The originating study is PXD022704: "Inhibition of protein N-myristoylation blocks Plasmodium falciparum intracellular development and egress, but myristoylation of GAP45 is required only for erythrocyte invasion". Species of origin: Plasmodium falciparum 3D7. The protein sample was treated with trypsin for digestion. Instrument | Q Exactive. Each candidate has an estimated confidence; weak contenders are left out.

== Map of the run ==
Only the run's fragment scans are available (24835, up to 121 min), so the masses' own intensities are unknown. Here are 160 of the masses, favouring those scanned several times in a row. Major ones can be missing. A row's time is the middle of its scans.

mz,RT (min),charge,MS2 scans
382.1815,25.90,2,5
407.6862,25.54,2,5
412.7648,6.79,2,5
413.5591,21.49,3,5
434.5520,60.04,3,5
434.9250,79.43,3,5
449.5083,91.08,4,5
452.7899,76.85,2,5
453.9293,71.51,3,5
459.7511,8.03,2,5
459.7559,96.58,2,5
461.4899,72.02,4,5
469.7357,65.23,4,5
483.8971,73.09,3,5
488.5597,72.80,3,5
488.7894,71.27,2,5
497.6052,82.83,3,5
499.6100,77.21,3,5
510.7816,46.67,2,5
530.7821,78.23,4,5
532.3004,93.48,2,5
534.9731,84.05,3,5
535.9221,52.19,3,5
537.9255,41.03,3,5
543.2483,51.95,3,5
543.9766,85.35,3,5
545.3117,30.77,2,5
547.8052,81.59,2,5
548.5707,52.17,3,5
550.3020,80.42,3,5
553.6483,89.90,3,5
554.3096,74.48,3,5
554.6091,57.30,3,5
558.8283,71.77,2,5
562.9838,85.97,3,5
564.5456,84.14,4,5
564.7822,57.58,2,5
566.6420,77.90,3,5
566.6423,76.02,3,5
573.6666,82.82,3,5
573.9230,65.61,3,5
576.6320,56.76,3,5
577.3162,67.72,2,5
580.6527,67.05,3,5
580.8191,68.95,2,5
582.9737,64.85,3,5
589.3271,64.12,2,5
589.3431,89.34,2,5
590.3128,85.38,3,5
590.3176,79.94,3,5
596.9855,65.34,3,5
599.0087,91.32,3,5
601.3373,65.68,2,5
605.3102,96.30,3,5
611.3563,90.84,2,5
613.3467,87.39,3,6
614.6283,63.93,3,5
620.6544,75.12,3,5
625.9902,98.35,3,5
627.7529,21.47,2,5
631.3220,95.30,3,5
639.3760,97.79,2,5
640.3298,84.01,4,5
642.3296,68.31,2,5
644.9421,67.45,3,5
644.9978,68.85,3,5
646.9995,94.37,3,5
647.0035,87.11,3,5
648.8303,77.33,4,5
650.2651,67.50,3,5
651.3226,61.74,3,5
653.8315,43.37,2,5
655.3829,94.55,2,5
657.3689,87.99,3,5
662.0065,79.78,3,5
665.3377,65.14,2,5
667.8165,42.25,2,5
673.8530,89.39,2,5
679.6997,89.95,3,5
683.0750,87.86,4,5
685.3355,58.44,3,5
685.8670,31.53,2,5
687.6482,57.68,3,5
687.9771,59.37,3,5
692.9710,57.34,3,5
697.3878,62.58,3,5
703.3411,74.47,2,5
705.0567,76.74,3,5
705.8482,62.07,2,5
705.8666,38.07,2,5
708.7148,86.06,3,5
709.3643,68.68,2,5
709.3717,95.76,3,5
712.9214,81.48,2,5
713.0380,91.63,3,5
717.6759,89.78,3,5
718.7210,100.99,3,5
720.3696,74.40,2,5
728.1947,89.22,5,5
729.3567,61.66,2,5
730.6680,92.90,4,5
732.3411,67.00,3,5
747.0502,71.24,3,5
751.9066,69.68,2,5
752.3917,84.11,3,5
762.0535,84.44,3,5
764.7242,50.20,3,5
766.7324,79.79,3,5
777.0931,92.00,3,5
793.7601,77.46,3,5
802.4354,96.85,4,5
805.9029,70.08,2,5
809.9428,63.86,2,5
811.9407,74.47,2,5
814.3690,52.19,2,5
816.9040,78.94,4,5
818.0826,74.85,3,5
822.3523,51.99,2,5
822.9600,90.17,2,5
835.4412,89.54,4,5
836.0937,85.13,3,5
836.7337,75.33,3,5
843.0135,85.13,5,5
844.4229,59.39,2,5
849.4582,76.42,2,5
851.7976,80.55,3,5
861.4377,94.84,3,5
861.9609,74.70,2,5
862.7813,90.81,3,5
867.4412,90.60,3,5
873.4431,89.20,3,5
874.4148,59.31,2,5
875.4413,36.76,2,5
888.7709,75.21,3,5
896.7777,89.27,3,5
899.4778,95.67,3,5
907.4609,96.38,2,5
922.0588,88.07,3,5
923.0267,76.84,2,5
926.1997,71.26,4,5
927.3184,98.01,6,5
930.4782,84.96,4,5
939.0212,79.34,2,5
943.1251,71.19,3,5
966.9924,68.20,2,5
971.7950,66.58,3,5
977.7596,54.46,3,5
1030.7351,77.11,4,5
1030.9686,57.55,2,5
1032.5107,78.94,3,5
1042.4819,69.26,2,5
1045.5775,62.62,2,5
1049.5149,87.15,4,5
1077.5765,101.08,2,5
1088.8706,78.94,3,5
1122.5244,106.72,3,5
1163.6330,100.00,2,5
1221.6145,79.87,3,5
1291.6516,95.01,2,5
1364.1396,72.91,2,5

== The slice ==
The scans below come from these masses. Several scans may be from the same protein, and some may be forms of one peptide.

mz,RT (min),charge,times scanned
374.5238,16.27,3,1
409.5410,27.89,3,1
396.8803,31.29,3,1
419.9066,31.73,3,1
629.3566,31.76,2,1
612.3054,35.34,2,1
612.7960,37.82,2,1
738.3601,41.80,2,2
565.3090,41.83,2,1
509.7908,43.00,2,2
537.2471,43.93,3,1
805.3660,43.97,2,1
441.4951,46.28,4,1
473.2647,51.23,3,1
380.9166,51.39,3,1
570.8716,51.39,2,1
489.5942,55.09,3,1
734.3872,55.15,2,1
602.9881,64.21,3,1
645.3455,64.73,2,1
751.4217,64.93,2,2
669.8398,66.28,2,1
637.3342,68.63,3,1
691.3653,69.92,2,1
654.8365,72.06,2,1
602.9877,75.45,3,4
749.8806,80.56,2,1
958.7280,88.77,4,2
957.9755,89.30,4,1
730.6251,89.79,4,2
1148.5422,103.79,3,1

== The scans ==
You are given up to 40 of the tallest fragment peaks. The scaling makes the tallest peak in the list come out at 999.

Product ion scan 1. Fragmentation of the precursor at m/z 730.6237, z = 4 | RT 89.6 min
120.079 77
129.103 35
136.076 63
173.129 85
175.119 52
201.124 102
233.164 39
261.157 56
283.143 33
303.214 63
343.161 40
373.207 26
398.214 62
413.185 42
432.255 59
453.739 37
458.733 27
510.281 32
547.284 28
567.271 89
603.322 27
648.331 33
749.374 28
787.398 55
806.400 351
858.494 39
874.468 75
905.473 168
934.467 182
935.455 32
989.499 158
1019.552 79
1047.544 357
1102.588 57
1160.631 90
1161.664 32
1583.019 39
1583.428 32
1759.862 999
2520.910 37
Suggested sequence: TSDDRVLFLLPWENNTLVGTTDEKR
Confidence: almost certain
Other possibilities: nothing close
Fragment ions: immonium F at 120.079; y1 at 175.119; y2 at 303.214; int(PWE) at 413.185; y3 at 432.255; b8-H2O²⁺ at 458.733; y4 at 547.284; y5 at 648.331; y6 at 749.374; b7 at 787.398; y7 at 806.400; y8 at 905.473; b8 at 934.467; a9 at 1019.552; b9 at 1047.544; y10-NH3 at 1102.588; b10 at 1160.631; y15 at 1759.862

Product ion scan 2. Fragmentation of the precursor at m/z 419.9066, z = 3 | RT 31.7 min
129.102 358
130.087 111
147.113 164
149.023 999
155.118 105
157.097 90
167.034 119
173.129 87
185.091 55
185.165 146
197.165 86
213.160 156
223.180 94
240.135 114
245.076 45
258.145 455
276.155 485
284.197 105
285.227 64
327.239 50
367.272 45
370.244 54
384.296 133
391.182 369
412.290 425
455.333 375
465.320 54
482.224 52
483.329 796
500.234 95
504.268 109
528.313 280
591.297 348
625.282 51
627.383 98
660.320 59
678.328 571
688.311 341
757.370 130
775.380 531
Suggested sequence: KLGLAPSSIDEK
Confidence: almost certain
Other possibilities: nothing close
Fragment ions: y1-H2O at 129.102; y1-NH3 at 130.087; y1 at 147.113; int(PS-CO) at 157.097; int(PS) at 185.091; int(DE) at 245.076; y2-H2O at 258.145; y2 at 276.155; int(LGL) at 284.197; a4 at 384.296; y3 at 391.182; b4 at 412.290; a5 at 455.333; b5-H2O at 465.320; b5 at 483.329; int(PSSID) at 500.234; y4 at 504.268; y5 at 591.297; y6-H2O at 660.320; y6 at 678.328; y7-H2O at 757.370; y7 at 775.380

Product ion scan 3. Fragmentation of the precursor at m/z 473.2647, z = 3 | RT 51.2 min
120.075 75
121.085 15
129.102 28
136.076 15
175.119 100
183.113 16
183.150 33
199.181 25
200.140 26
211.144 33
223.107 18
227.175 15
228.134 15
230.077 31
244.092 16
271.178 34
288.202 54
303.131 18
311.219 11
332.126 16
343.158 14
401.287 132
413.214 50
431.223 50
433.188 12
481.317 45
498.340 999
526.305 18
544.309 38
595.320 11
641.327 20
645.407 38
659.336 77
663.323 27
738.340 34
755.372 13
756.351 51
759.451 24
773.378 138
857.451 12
Suggested sequence: KSNTIDNFPLLR
Confidence: almost certain
Other possibilities: nothing close
Fragment ions: y1 at 175.119; int(PL-CO) at 183.150; int(LL-CO) at 199.181; int(PL) at 211.144; int(LL) at 227.175; int(DN) at 230.077; y2-NH3 at 271.178; y2 at 288.202; int(SNT) at 303.131; int(IDN) at 343.158; y3 at 401.287; b4-H2O at 413.214; b4 at 431.223; y4-NH3 at 481.317; y4 at 498.340; b5 at 544.309; b6-H2O at 641.327; y5 at 645.407; b6 at 659.336; b7-H2O at 755.372; b7-NH3 at 756.351; y6 at 759.451; b7 at 773.378; y7-NH3 at 857.451

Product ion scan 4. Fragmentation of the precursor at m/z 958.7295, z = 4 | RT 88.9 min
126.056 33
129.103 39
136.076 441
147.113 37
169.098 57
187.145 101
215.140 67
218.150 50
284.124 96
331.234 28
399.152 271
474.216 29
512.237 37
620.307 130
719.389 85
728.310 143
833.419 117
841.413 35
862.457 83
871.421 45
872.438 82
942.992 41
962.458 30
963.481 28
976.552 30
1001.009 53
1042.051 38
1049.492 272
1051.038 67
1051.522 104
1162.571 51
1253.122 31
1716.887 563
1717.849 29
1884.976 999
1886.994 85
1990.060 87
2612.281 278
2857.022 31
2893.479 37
Suggested sequence: TLVNKYPQIDFQTANHLVSNYGYLSENVC(+57.02)ELAK selected as M+3
Confidence: more likely than not
Other possibilities: TLVNKYPQIDFQTANHLVSN(+0.98)YGYLSENVC(+57.02)ELAK selected as M+2 [less likely]
A deamidated peptide is hard to tell from a heavier isotope of the unmodified one.
Fragment ions (best match): y1-H2O at 129.103; immonium Y at 136.076; y1 at 147.113; a2 at 187.145; b2 at 215.140; y2 at 218.150; y3 at 331.234; y5 at 620.307; y7 at 833.419; y8 at 962.458; b18²⁺ at 1042.051; y9 at 1049.492; y10 at 1162.571

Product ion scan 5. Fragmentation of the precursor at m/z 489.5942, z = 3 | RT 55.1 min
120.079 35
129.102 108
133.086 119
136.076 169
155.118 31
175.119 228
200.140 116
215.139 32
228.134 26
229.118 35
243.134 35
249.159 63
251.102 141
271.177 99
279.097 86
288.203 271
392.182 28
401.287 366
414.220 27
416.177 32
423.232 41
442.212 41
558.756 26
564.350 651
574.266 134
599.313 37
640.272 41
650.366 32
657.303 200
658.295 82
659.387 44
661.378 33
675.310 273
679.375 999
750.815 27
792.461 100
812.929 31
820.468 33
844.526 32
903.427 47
Suggested sequence: KMAQDTLDYILR
Confidence: almost certain
Other possibilities: nothing close
Fragment ions: immonium Y at 136.076; y1 at 175.119; int(TL) at 215.139; int(LD) at 229.118; int(DY-CO) at 251.102; y2-NH3 at 271.177; int(DY) at 279.097; y2 at 288.203; int(LDY) at 392.182; y3 at 401.287; int(AQDT) at 416.177; b4-NH3 at 442.212; y4 at 564.350; b5 at 574.266; b6-H2O at 657.303; b6 at 675.310; y5 at 679.375; y6 at 792.461; b8 at 903.427

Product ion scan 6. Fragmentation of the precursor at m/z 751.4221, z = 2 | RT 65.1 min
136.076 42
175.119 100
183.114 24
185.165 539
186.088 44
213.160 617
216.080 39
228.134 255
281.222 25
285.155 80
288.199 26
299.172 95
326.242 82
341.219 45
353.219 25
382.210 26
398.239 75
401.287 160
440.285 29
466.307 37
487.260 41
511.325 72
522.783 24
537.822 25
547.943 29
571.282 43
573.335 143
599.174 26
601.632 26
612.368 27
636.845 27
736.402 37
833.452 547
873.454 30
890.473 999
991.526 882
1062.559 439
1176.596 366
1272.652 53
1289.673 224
Suggested sequence: VIINATGPYGDIIR
Confidence: almost certain
Other possibilities: nothing close
Fragment ions: immonium Y at 136.076; y1 at 175.119; a2 at 185.165; int(NA) at 186.088; b2 at 213.160; int(IN) at 228.134; y2 at 288.199; int(INA) at 299.172; b3 at 326.242; int(IIN) at 341.219; y3 at 401.287; b4 at 440.285; y9-H2O²⁺ at 487.260; b5 at 511.325; y10-H2O²⁺ at 522.783; y5 at 573.335; b6 at 612.368; y12-NH3²⁺ at 636.845; y6 at 736.402; y7 at 833.452; y8-NH3 at 873.454; y8 at 890.473; y9 at 991.526; y10 at 1062.559; y11 at 1176.596; y12-NH3 at 1272.652; y12 at 1289.673

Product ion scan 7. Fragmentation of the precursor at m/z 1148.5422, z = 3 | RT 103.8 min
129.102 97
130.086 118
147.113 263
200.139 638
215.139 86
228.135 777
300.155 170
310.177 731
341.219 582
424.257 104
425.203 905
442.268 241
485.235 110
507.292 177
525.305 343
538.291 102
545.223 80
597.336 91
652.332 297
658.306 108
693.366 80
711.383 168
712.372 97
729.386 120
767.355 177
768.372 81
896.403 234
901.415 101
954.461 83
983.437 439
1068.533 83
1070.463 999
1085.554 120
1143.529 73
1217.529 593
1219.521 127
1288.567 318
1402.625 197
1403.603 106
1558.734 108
Suggested sequence: NILTTWGDALTDQEAIDALNAFSSEDNIDYK
Confidence: almost certain
Other possibilities: nothing close
Fragment ions: y1-H2O at 129.102; y1-NH3 at 130.086; y1 at 147.113; a2 at 200.139; int(LT) at 215.139; b2 at 228.135; int(DAL) at 300.155; y2 at 310.177; b3 at 341.219; b4-H2O at 424.257; y3 at 425.203; b4 at 442.268; b5-H2O at 525.305; y4 at 538.291; y5 at 652.332; b6-H2O at 711.383; b6-NH3 at 712.372; b6 at 729.386; y6 at 767.355; y7 at 896.403; b9-H2O at 954.461; y8 at 983.437; b10-NH3 at 1068.533; y9 at 1070.463; b10 at 1085.554; y10 at 1217.529; y11 at 1288.567; y12 at 1402.625; b14 at 1558.734

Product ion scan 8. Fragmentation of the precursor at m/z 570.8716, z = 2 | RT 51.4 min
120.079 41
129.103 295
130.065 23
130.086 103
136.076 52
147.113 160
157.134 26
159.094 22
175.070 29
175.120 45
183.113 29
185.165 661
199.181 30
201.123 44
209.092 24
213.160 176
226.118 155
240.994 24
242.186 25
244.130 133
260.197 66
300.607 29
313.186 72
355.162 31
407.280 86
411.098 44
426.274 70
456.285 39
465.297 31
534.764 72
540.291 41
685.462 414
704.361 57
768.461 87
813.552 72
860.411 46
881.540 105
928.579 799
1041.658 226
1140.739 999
Suggested sequence: VIDKIAQLLK
Confidence: almost certain
Other possibilities: nothing close
Fragment ions: y1-H2O at 129.103; y1-NH3 at 130.086; y1 at 147.113; a2 at 185.165; b2 at 213.160; y2-H2O at 242.186; int(DK) at 244.130; y2 at 260.197; int(IAQ) at 313.186; y7²⁺ at 407.280; int(IAQL) at 426.274; b4 at 456.285; y6 at 685.462; b7 at 768.461; y7 at 813.552; b8 at 881.540; y8 at 928.579; y9 at 1041.658; precursor at 1140.739

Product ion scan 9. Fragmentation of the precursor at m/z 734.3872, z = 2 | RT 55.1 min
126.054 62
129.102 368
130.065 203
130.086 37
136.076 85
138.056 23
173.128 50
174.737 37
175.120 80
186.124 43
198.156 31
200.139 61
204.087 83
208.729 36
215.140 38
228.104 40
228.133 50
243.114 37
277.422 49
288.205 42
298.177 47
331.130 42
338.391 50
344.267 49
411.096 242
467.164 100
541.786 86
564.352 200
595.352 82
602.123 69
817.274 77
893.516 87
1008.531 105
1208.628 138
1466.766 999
Suggested sequence: KMAQDTLDYILR selected as M+1
Confidence: highly likely
Other possibilities: nothing close
Fragment ions: immonium Y at 136.076; y1 at 175.120; b2-NH3 at 243.114; y2 at 288.205; y4 at 564.352; y7 at 893.516; y8 at 1008.531; precursor at 1466.766

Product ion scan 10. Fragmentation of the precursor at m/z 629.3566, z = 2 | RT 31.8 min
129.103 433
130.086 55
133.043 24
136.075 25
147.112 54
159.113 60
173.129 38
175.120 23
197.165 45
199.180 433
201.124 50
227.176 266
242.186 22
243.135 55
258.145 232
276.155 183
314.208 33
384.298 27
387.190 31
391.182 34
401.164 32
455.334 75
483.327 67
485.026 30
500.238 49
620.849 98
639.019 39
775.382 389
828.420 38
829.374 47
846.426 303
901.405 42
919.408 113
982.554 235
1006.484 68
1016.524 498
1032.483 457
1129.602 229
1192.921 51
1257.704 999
The same neutral mass as scan 2, at another charge and at about the same time. Shared peaks include that scan's b5, y1, y2, y3 and y7.
Suggested sequence: KLGLAPSSIDEK
Confidence: almost certain
Other possibilities: nothing close
Fragment ions: y1-H2O at 129.103; y1-NH3 at 130.086; y1 at 147.112; int(SI-CO) at 173.129; int(SI) at 201.124; b2 at 242.186; y2-H2O at 258.145; y2 at 276.155; y3 at 391.182; a5 at 455.334; b5 at 483.327; int(PSSID) at 500.238; y7 at 775.382; y8 at 846.426; b10 at 982.554; y10 at 1016.524; y11 at 1129.602; precursor at 1257.704

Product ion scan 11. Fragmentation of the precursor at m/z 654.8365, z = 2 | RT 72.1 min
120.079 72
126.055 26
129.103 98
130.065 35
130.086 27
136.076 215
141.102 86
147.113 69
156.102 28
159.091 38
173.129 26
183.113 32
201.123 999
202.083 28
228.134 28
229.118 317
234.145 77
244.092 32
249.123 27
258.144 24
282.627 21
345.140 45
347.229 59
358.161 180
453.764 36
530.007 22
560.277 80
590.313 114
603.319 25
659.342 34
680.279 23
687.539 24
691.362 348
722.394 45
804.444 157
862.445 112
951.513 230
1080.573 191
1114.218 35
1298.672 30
Suggested sequence: DIEFLTNELSK
Confidence: almost certain
Other possibilities: nothing close
Fragment ions: immonium F at 120.079; y1-H2O at 129.103; y1-NH3 at 130.086; y1 at 147.113; a2 at 201.123; b2 at 229.118; y2 at 234.145; int(NE) at 244.092; int(TNE) at 345.140; y3 at 347.229; b3 at 358.161; y5 at 590.313; y6 at 691.362; y7 at 804.444; y8 at 951.513

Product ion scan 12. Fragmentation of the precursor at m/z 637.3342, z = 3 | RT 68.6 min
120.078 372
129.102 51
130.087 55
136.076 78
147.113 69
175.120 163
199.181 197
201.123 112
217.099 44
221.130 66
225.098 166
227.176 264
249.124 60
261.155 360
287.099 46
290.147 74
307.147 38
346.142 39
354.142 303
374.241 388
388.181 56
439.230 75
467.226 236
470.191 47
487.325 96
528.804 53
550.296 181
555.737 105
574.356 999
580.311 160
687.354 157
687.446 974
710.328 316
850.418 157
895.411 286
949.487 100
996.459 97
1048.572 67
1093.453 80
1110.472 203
Suggested sequence: SHEIIEDDNGLISILGGK
Confidence: almost certain
Other possibilities: nothing close
Fragment ions: y1-H2O at 129.102; y1-NH3 at 130.087; y1 at 147.113; int(II-CO) at 199.181; int(IS) at 201.123; b2 at 225.098; int(II) at 227.176; y3 at 261.155; int(DNG) at 287.099; b3 at 354.142; y4 at 374.241; a4 at 439.230; b4 at 467.226; y5 at 487.325; b10²⁺ at 555.737; y6 at 574.356; b5 at 580.311; y7 at 687.446; b10-NH3 at 1093.453; b10 at 1110.472

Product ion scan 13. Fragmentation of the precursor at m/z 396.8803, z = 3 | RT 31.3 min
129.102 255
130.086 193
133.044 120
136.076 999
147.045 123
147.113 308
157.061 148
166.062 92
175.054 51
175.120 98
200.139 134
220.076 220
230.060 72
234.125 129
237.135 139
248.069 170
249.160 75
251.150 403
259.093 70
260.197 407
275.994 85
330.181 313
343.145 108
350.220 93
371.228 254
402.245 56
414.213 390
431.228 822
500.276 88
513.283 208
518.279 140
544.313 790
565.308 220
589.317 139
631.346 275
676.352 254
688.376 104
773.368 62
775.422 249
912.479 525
Suggested sequence: YIHVSAEEIK
Confidence: almost certain
Other possibilities: nothing close
Fragment ions: y1-H2O at 129.102; y1-NH3 at 130.086; immonium Y at 136.076; y1 at 147.113; int(HV) at 237.135; a2 at 249.160; int(IH) at 251.150; int(EE) at 259.093; y2 at 260.197; int(IHV) at 350.220; y3-H2O at 371.228; b3 at 414.213; y4-H2O at 500.276; b4 at 513.283; y4 at 518.279; y5 at 589.317; y6 at 676.352; y7 at 775.422; y8 at 912.479

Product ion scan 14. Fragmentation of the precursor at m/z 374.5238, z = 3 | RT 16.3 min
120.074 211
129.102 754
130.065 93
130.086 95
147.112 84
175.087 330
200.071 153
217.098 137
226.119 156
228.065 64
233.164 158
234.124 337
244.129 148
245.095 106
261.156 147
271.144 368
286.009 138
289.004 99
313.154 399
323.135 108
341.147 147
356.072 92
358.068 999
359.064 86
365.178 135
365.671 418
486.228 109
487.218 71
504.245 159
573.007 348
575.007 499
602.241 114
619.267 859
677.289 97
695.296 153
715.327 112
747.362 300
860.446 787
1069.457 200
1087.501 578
Suggested sequence: NFIKDENNK
Confidence: almost certain
Other possibilities: nothing close
Fragment ions: y1-H2O at 129.102; y1-NH3 at 130.086; y1 at 147.112; a2 at 234.124; y2-NH3 at 244.129; b2-NH3 at 245.095; y2 at 261.156; b6-H2O²⁺ at 365.178; b6-NH3²⁺ at 365.671; y4-H2O at 486.228; y4-NH3 at 487.218; y4 at 504.245; y5-NH3 at 602.241; y5 at 619.267; b6 at 747.362; y7 at 860.446

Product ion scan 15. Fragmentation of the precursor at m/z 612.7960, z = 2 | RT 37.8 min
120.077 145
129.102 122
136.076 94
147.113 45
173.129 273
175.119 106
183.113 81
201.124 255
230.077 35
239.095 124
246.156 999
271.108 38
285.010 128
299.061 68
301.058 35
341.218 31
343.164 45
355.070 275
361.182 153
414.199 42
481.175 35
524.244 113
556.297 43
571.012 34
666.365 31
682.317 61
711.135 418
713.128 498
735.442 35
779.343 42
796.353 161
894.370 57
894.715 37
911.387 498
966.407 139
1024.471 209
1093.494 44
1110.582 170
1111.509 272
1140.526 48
Suggested sequence: ISIDNASYN(+0.98)AR
Confidence: almost certain
Other possibilities: nothing close
Fragment ions: immonium Y at 136.076; a2 at 173.129; y1 at 175.119; b2-H2O at 183.113; b2 at 201.124; int(DN) at 230.077; y2 at 246.156; int(IDN) at 343.164; y3 at 361.182; int(IDNA) at 414.199; y4 at 524.244; y6 at 682.317; y7 at 796.353; y8 at 911.387; y9 at 1024.471; y10-H2O at 1093.494; y10 at 1111.509

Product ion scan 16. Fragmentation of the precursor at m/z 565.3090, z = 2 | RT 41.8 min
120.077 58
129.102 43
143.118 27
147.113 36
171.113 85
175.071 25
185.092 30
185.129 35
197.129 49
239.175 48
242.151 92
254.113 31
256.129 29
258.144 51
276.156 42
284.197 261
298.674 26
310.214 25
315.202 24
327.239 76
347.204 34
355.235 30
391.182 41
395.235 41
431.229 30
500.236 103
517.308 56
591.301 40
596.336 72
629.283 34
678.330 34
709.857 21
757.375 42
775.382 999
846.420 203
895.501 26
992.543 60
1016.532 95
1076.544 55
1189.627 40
Against scan 2, the neutral mass is about 128.09 Da lighter. Recurring here: scan 2's y1, y2, y3, y5, y6 and y7. Shifted by that mass: scan 2's b4 to 284.197 (b3 here), b5 to 355.235 (b4 here).
Suggested sequence: LGLAPSSIDEK
Confidence: almost certain
Other possibilities: nothing close
Fragment ions: y1-H2O at 129.102; a2 at 143.118; y1 at 147.113; b2 at 171.113; int(SS) at 175.071; int(PS) at 185.092; int(LA) at 185.129; int(GLA) at 242.151; int(APS) at 256.129; y2-H2O at 258.144; y2 at 276.156; b3 at 284.197; a4 at 327.239; b4 at 355.235; y3 at 391.182; int(PSSID) at 500.236; y5 at 591.301; int(PSSIDE) at 629.283; y6 at 678.330; y7-H2O at 757.375; y7 at 775.382; y8 at 846.420; y10 at 1016.532

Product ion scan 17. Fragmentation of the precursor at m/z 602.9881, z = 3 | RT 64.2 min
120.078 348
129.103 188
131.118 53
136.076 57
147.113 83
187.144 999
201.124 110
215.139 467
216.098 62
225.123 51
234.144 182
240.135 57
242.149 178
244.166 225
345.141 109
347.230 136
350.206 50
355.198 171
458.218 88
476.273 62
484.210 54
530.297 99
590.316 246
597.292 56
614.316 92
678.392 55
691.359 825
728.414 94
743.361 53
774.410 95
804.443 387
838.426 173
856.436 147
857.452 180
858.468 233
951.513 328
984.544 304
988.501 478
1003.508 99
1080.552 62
Against scan 11, the neutral mass is about 498.28 Da heavier. The peaks in common include scan 11's y1, y2, y3, y5, y6, y7 and y8. Shifted by that mass: that scan's b3 to 856.436 (b7 here).
Suggested sequence: IQEKDIEFLTNELSK
Confidence: almost certain
Other possibilities: nothing close
Fragment ions: immonium F at 120.078; y1-H2O at 129.103; y1 at 147.113; int(LT-CO) at 187.144; int(LS) at 201.124; int(LT) at 215.139; int(TN) at 216.098; b2-NH3 at 225.123; y2 at 234.144; b2 at 242.149; int(TNE) at 345.141; y3 at 347.230; b6-H2O²⁺ at 355.198; y4 at 476.273; y5 at 590.316; b5-NH3 at 597.292; b5 at 614.316; y6 at 691.359; y13-H2O²⁺ at 774.410; y7 at 804.443; b7-H2O at 838.426; b7 at 856.436; y8 at 951.513; b8 at 1003.508; y9 at 1080.552

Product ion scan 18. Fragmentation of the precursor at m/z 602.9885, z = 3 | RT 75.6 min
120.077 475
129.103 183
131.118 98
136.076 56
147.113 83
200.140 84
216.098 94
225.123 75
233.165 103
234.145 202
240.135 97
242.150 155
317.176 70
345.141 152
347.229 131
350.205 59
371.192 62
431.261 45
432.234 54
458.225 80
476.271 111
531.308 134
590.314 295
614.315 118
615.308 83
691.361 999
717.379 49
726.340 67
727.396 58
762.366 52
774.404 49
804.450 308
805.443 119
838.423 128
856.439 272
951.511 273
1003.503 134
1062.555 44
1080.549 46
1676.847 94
Same precursor as scan 17, but 11 min later. Shared peaks include that scan's y2, y3, y4, y5, y6, y7, y8 and y9.
Suggested sequence: IQEKDIEFLTNELSK
Confidence: almost certain
Other possibilities: nothing close
Fragment ions: y1-H2O at 129.103; y1 at 147.113; int(TN) at 216.098; b2-NH3 at 225.123; y2 at 234.145; b2 at 242.150; int(TNE) at 345.141; y3 at 347.229; b3 at 371.192; int(LTNE) at 458.225; y4 at 476.271; y5 at 590.314; b5 at 614.315; y6 at 691.361; b6 at 727.396; y13-H2O²⁺ at 774.404; y7 at 804.450; b7-H2O at 838.423; b7 at 856.439; y8 at 951.511; b8 at 1003.503; y9-H2O at 1062.555; y9 at 1080.549; y14-NH3 at 1676.847

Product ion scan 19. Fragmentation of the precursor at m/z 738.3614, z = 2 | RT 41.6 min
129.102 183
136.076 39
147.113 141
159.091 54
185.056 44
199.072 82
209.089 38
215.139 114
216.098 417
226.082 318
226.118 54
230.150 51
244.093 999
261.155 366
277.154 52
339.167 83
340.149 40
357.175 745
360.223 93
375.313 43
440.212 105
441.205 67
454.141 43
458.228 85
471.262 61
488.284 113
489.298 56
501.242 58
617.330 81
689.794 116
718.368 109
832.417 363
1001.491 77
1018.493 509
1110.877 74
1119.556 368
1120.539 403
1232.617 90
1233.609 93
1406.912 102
Suggested sequence: NELTWNTEQVNK
Confidence: almost certain
Other possibilities: nothing close
Fragment ions: y1-H2O at 129.102; y1 at 147.113; immonium W at 159.091; int(LT) at 215.139; a2 at 216.098; b2-H2O at 226.082; b2 at 244.093; y2 at 261.155; b3-H2O at 339.167; b3-NH3 at 340.149; b3 at 357.175; y3 at 360.223; b4-H2O at 440.212; b4-NH3 at 441.205; b4 at 458.228; y4-NH3 at 471.262; y4 at 488.284; y8-NH3²⁺ at 501.242; y5 at 617.330; y6 at 718.368; y7 at 832.417; y8 at 1018.493; y9 at 1119.556; y10 at 1232.617

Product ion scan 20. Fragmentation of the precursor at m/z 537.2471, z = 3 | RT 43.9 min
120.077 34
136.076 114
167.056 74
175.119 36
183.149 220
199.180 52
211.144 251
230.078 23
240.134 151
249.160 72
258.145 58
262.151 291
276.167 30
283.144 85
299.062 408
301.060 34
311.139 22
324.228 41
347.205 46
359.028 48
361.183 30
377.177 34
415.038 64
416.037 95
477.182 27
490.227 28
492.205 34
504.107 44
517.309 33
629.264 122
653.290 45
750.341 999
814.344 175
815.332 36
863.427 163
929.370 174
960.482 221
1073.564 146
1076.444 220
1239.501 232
Suggested sequence: GSLIYFDGQHDDSR
Confidence: almost certain
Other possibilities: nothing close
Fragment ions: immonium Y at 136.076; y1 at 175.119; b3-H2O at 240.134; b3 at 258.145; y2 at 262.151; y3 at 377.177; y4 at 492.205; y5 at 629.264; y7 at 814.344; y8 at 929.370; y9 at 1076.444; y10 at 1239.501
Another precursor seems to contribute: IPLPYEGER (2+), giving b2 at 211.144; b3 at 324.228; y3 at 361.183; y4 at 490.227; y5 at 653.290; y6 at 750.341; y7 at 863.427; y8 at 960.482

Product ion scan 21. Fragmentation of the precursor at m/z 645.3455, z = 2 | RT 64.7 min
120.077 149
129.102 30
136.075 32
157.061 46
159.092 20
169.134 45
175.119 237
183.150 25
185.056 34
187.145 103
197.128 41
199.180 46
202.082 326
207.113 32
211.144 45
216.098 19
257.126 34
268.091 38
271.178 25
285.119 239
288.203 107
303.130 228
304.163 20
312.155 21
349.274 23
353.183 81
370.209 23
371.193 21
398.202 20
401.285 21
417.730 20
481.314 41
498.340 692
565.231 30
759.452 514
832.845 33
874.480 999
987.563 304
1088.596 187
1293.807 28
Against scan 3, this peptide measures about 128.10 Da lighter. Recurring here: scan 3's y1, y2, y3, y4 and y6. Shifted by that mass: that scan's b4 to 303.130 (b3 here).
Suggested sequence: SNTIDNFPLLR
Confidence: almost certain
Other possibilities: nothing close
Fragment ions: y1 at 175.119; int(PL-CO) at 183.150; b2-NH3 at 185.056; b2 at 202.082; int(PL) at 211.144; int(NT) at 216.098; y2-NH3 at 271.178; b3-H2O at 285.119; y2 at 288.203; b3 at 303.130; b4-H2O at 398.202; y3 at 401.285; y4-NH3 at 481.314; y4 at 498.340; y6 at 759.452; y7 at 874.480; y8 at 987.563

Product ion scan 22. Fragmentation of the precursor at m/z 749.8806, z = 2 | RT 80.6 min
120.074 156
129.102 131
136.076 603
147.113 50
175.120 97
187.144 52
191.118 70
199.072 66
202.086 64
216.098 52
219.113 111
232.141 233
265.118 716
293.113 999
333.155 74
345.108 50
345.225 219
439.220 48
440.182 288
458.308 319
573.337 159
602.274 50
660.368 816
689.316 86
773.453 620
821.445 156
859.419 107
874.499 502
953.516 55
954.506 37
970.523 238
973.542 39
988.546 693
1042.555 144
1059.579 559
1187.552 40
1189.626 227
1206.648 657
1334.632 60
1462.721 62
Suggested sequence: YEFANTISDIIGR
Confidence: almost certain
Other possibilities: nothing close
Fragment ions: immonium Y at 136.076; y1 at 175.120; int(FA-CO) at 191.118; int(NT) at 216.098; int(FA) at 219.113; y2 at 232.141; a2 at 265.118; b2 at 293.113; int(FAN) at 333.155; y3 at 345.225; b3 at 440.182; y4 at 458.308; y5 at 573.337; y6 at 660.368; y7 at 773.453; y8 at 874.499; y9-H2O at 970.523; y9 at 988.546; y10-NH3 at 1042.555; y10 at 1059.579; y11-NH3 at 1189.626; y11 at 1206.648

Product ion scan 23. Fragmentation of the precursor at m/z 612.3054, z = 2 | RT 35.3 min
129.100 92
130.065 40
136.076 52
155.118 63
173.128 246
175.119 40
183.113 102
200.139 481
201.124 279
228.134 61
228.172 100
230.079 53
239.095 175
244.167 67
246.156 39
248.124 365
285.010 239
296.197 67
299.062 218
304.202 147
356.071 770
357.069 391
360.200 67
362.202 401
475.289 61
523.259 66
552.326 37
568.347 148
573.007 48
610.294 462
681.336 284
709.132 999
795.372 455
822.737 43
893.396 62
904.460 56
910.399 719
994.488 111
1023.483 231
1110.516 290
Relative to scan 15, the neutral mass is about 0.98 Da lighter. Shared peaks include scan 15's b2, y1 and y2. Moved by the same mass: scan 15's y3 to 360.200, y4 to 523.259, y6 to 681.336, y7 to 795.372, y8 to 910.399.
Suggested sequence: ISIDNASYNAR
Confidence: almost certain
Other possibilities: nothing close
Fragment ions: immonium Y at 136.076; a2 at 173.128; y1 at 175.119; b2-H2O at 183.113; b2 at 201.124; y2 at 246.156; b3-H2O at 296.197; y3 at 360.200; y4 at 523.259; y5 at 610.294; y6 at 681.336; y7 at 795.372; y8 at 910.399; y9 at 1023.483; y10 at 1110.516

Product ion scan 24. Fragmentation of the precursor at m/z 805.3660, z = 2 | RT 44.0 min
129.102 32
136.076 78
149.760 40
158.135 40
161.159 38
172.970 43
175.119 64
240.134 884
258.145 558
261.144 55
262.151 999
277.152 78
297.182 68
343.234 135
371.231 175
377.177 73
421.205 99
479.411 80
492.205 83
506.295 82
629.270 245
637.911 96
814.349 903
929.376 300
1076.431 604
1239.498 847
Same neutral mass as scan 20, at another charge and at about the same time. The peaks in common include that scan's y2, y3, y4, y5, y7, y8, y9 and y10.
Suggested sequence: GSLIYFDGQHDDSR
Confidence: almost certain
Other possibilities: nothing close
Fragment ions: immonium Y at 136.076; y1 at 175.119; b3-H2O at 240.134; b3 at 258.145; y2 at 262.151; int(IY) at 277.152; a4 at 343.234; b4 at 371.231; y3 at 377.177; y4 at 492.205; y5 at 629.270; y7 at 814.349; y8 at 929.376; y9 at 1076.431; y10 at 1239.498

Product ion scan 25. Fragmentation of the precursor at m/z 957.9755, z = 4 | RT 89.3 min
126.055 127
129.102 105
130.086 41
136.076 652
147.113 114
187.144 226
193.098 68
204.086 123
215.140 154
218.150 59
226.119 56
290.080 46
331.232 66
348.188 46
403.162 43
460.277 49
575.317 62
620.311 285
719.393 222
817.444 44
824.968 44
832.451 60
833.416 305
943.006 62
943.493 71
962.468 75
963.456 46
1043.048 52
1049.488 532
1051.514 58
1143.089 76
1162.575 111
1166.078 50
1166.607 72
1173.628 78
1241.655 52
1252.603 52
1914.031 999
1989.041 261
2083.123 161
Suggested sequence: TLVNKYPQIDFQTANHLVSNYGYLSENVC(+57.02)ELAK
Confidence: highly likely
Other possibilities: nothing close
Fragment ions: y1-H2O at 129.102; y1-NH3 at 130.086; immonium Y at 136.076; y1 at 147.113; a2 at 187.144; b2 at 215.140; y2 at 218.150; int(PQ) at 226.119; int(C(+57.02)E) at 290.080; y3 at 331.232; int(C(+57.02)EL) at 403.162; y4 at 460.277; y5 at 620.311; y7 at 833.416; y8 at 962.468; y9 at 1049.488; y10 at 1162.575; b18 at 2083.123

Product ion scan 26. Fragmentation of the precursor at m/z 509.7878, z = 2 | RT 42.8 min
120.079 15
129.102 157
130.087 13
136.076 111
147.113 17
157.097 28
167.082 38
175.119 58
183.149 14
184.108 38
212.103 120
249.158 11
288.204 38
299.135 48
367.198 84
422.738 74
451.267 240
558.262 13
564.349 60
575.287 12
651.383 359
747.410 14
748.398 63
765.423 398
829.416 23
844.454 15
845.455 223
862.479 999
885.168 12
Suggested sequence: GVPNSLYIR
Confidence: almost certain
Other possibilities: nothing close
Fragment ions: a2 at 129.102; immonium Y at 136.076; b2 at 157.097; y1 at 175.119; int(PN-CO) at 184.108; int(PN) at 212.103; y2 at 288.204; int(PNS) at 299.135; y7-H2O²⁺ at 422.738; y3 at 451.267; y4 at 564.349; int(PNSLY) at 575.287; y5 at 651.383; y6-H2O at 747.410; y6-NH3 at 748.398; y6 at 765.423; b8 at 844.454; y7-NH3 at 845.455; y7 at 862.479

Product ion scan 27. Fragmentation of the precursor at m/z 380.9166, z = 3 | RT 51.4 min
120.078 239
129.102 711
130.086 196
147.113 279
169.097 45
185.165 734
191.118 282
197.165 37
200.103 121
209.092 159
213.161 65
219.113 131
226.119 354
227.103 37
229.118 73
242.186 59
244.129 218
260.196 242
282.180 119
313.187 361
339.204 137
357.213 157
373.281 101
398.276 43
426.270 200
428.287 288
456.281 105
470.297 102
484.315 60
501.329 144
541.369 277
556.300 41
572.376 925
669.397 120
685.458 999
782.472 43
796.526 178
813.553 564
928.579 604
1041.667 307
Same neutral mass as scan 8, in a different charge state and at about the same time. Recurring here: scan 8's b2, b4, y1, y2, y6, y7, y8 and y9.
Suggested sequence: VIDKIAQLLK
Confidence: almost certain
Other possibilities: nothing close
Fragment ions: y1-H2O at 129.102; y1-NH3 at 130.086; y1 at 147.113; a2 at 185.165; int(AQ) at 200.103; b2 at 213.161; int(ID) at 229.118; y2-H2O at 242.186; int(DK) at 244.129; y2 at 260.196; int(IAQ) at 313.187; int(IDK) at 357.213; y3 at 373.281; int(IAQL) at 426.270; a4 at 428.287; b4 at 456.281; int(IDKI) at 470.297; y4-NH3 at 484.315; y5 at 572.376; y6 at 685.458; y7-NH3 at 796.526; y7 at 813.553; y8 at 928.579; y9 at 1041.667

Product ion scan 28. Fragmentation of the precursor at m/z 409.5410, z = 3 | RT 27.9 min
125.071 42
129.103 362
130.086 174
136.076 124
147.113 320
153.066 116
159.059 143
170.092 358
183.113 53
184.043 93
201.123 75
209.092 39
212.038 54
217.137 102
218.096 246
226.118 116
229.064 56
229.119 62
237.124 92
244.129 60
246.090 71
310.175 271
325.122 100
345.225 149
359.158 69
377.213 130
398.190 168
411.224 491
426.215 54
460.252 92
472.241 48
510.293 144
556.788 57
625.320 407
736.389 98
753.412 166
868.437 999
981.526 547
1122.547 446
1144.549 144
Suggested sequence: NMIDKDVTYK
Confidence: almost certain
Other possibilities: nothing close
Fragment ions: y1-H2O at 129.103; y1-NH3 at 130.086; immonium Y at 136.076; y1 at 147.113; int(VT-H2O) at 183.113; int(VT) at 201.123; a2 at 218.096; b2-NH3 at 229.064; int(ID) at 229.119; int(DK) at 244.129; b2 at 246.090; y2 at 310.175; int(DKD) at 359.158; y6²⁺ at 377.213; y3 at 411.224; y7-NH3²⁺ at 426.215; int(IDKD) at 472.241; y4 at 510.293; y9²⁺ at 556.788; y5 at 625.320; y6-NH3 at 736.389; y6 at 753.412; y7 at 868.437; y8 at 981.526

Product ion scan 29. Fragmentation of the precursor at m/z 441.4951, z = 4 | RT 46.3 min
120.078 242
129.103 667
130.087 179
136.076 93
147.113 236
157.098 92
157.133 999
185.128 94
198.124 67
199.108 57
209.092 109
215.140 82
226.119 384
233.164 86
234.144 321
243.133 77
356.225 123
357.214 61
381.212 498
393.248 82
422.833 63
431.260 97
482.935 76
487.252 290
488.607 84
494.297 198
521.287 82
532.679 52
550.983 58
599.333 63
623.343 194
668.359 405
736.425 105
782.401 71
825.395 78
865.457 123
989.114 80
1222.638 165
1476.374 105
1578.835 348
Suggested sequence: AIDKINDKEIEIFSK
Confidence: almost certain
Other possibilities: nothing close
Fragment ions: immonium F at 120.078; y1-H2O at 129.103; y1-NH3 at 130.087; y1 at 147.113; a2 at 157.133; b2 at 185.128; int(EI-CO) at 215.140; y2 at 234.144; int(EI) at 243.133; int(IDK) at 357.214; y3 at 381.212; y12³⁺ at 488.607; y4 at 494.297; y5 at 623.343; y11²⁺ at 668.359; y6 at 736.425; y7 at 865.457; y10 at 1222.638; y13 at 1578.835

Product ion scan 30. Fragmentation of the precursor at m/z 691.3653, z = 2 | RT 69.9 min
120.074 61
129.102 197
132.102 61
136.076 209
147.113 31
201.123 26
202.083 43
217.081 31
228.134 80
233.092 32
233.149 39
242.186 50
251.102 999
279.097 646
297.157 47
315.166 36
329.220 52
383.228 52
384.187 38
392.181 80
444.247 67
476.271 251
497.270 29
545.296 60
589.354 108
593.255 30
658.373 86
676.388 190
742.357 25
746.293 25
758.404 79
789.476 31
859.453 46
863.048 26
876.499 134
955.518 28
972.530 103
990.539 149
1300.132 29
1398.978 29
Suggested sequence: DYINSLSLKDTI
Confidence: almost certain
Other possibilities: nothing close
Fragment ions: y1 at 132.102; immonium Y at 136.076; int(SL) at 201.123; int(NS) at 202.083; int(DT) at 217.081; int(IN) at 228.134; y2 at 233.149; int(LK) at 242.186; a2 at 251.102; b2 at 279.097; int(INS-H2O) at 297.157; int(INS) at 315.166; int(SLK) at 329.220; b3 at 392.181; int(SLKD) at 444.247; y4 at 476.271; y5 at 589.354; b5 at 593.255; y6-H2O at 658.373; y6 at 676.388; y7 at 789.476; y8 at 876.499; y9-H2O at 972.530; y9 at 990.539

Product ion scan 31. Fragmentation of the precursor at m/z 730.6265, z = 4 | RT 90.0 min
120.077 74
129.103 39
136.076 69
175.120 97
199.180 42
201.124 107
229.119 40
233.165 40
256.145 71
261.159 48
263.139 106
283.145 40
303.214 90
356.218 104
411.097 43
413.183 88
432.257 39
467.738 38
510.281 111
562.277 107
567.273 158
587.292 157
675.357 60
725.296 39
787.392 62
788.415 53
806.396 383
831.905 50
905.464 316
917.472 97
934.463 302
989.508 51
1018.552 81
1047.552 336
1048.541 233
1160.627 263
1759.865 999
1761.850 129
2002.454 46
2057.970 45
Same precursor as scan 1 and at about the same time. The peaks in common include that scan's b9, b10, y1, y2, y3, y7, y8 and y15.
Suggested sequence: TSDDRVLFLLPWENNTLVGTTDEKR
Confidence: highly likely
Other possibilities: nothing close
Fragment ions: y1 at 175.120; int(LF-CO) at 233.165; int(LF) at 261.159; y2 at 303.214; int(PWE) at 413.183; y3 at 432.257; b8²⁺ at 467.738; y15³⁺ at 587.292; b7 at 787.392; y7 at 806.396; y14²⁺ at 831.905; y8 at 905.464; b8 at 934.463; y9 at 1018.552; b9 at 1047.552; b18-H2O²⁺ at 1048.541; b10 at 1160.627; y15 at 1759.865

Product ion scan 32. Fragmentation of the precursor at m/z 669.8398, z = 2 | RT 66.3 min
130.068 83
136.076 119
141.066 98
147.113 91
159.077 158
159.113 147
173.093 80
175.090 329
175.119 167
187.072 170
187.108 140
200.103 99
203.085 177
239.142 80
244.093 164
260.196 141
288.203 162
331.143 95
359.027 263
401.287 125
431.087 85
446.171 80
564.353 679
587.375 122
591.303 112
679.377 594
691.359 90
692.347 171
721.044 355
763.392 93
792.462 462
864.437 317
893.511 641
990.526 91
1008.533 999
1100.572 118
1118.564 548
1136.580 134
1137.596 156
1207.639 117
Compared with scan 5, this peptide measures about 128.10 Da lighter. The peaks in common include that scan's y1, y2, y3, y4, y5 and y6. Shifted by that mass: that scan's b5 to 446.171 (b4 here).
Suggested sequence: MAQDTLDYILR
Confidence: almost certain
Other possibilities: nothing close
Fragment ions: immonium Y at 136.076; a2 at 175.090; y1 at 175.119; int(AQ) at 200.103; b2 at 203.085; int(QD) at 244.093; y2 at 288.203; b3 at 331.143; y3 at 401.287; b4 at 446.171; y4 at 564.353; y5 at 679.377; y6 at 792.462; y7 at 893.511; y8-H2O at 990.526; y8 at 1008.533; y10 at 1207.639

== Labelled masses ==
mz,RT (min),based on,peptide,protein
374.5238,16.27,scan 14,NFIKDENNK,Glycerol-3-phosphate dehydrogenase (O97245)
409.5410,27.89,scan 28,NMIDKDVTYK,Glycerol-3-phosphate dehydrogenase (O97245)
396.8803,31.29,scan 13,YIHVSAEEIK,Glycerol-3-phosphate dehydrogenase (O97245)
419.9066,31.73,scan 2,KLGLAPSSIDEK,Calmodulin (Q8I4W8)
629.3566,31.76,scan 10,KLGLAPSSIDEK,Calmodulin (Q8I4W8)
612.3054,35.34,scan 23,ISIDNASYNAR,Calmodulin (Q8I4W8)
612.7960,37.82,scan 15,ISIDNASYN(+0.98)AR,Calmodulin (Q8I4W8)
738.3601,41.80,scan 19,NELTWNTEQVNK,Glycerol-3-phosphate dehydrogenase (O97245)
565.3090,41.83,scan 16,LGLAPSSIDEK,Calmodulin (Q8I4W8)
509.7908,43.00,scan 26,GVPNSLYIR,Glycerol-3-phosphate dehydrogenase (O97245)
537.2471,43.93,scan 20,GSLIYFDGQHDDSR,Glycerol-3-phosphate dehydrogenase (O97245)
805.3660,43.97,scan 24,GSLIYFDGQHDDSR,Glycerol-3-phosphate dehydrogenase (O97245)
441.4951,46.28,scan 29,AIDKINDKEIEIFSK,Glycerol-3-phosphate dehydrogenase (O97245)
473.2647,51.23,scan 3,KSNTIDNFPLLR,Glycerol-3-phosphate dehydrogenase (O97245)
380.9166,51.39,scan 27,VIDKIAQLLK,Glycerol-3-phosphate dehydrogenase (O97245)
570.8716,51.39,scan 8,VIDKIAQLLK,Glycerol-3-phosphate dehydrogenase (O97245)
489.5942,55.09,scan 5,KMAQDTLDYILR,Glycerol-3-phosphate dehydrogenase (O97245)
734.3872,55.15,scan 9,KMAQDTLDYILR selected as M+1,Glycerol-3-phosphate dehydrogenase (O97245)
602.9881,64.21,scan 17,IQEKDIEFLTNELSK,Glycerol-3-phosphate dehydrogenase (O97245)
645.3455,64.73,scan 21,SNTIDNFPLLR,Glycerol-3-phosphate dehydrogenase (O97245)
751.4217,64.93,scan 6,VIINATGPYGDIIR,Glycerol-3-phosphate dehydrogenase (O97245)
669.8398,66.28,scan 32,MAQDTLDYILR,Glycerol-3-phosphate dehydrogenase (O97245)
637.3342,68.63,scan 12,SHEIIEDDNGLISILGGK,Glycerol-3-phosphate dehydrogenase (O97245)
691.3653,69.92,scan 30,DYINSLSLKDTI,Glycerol-3-phosphate dehydrogenase (O97245)
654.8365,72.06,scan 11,DIEFLTNELSK,Glycerol-3-phosphate dehydrogenase (O97245)
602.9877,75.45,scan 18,IQEKDIEFLTNELSK,Glycerol-3-phosphate dehydrogenase (O97245)
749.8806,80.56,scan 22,YEFANTISDIIGR,Glycerol-3-phosphate dehydrogenase (O97245)
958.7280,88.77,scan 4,TLVNKYPQIDFQTANHLVSNYGYLSENVC(+57.02)ELAK selected as M+3 (uncertain),Glycerol-3-phosphate dehydrogenase (O97245)
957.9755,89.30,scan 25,TLVNKYPQIDFQTANHLVSNYGYLSENVC(+57.02)ELAK,Glycerol-3-phosphate dehydrogenase (O97245)
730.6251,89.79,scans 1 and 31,TSDDRVLFLLPWENNTLVGTTDEKR,Glycerol-3-phosphate dehydrogenase (O97245)
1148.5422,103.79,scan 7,NILTTWGDALTDQEAIDALNAFSSEDNIDYK,Calmodulin (Q8I4W8)

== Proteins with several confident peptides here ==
- Scans 1, 3, 4, 5, 6, 8, 9, 11, 12, 13, 14, 17, 18, 19, 20, 21, 22, 24, 25, 26, 27, 28, 29, 30, 31 and 32: 20 peptides of Glycerol-3-phosphate dehydrogenase (PF3D7_0306400, O97245). These scans cover residues 30-39, 181-201, 207-220, 251-259, 265-293, 330-354, 362-386, 452-469, 475-486, 530-562, 587-599, 614-635 and 642-653 of its 653 residues.
- Scans 2, 7, 10, 15, 16 and 23: 4 peptides of Calmodulin (PF3D7_1246400, Q8I4W8). These scans cover residues 90-112 and 166-196 of its 204 residues.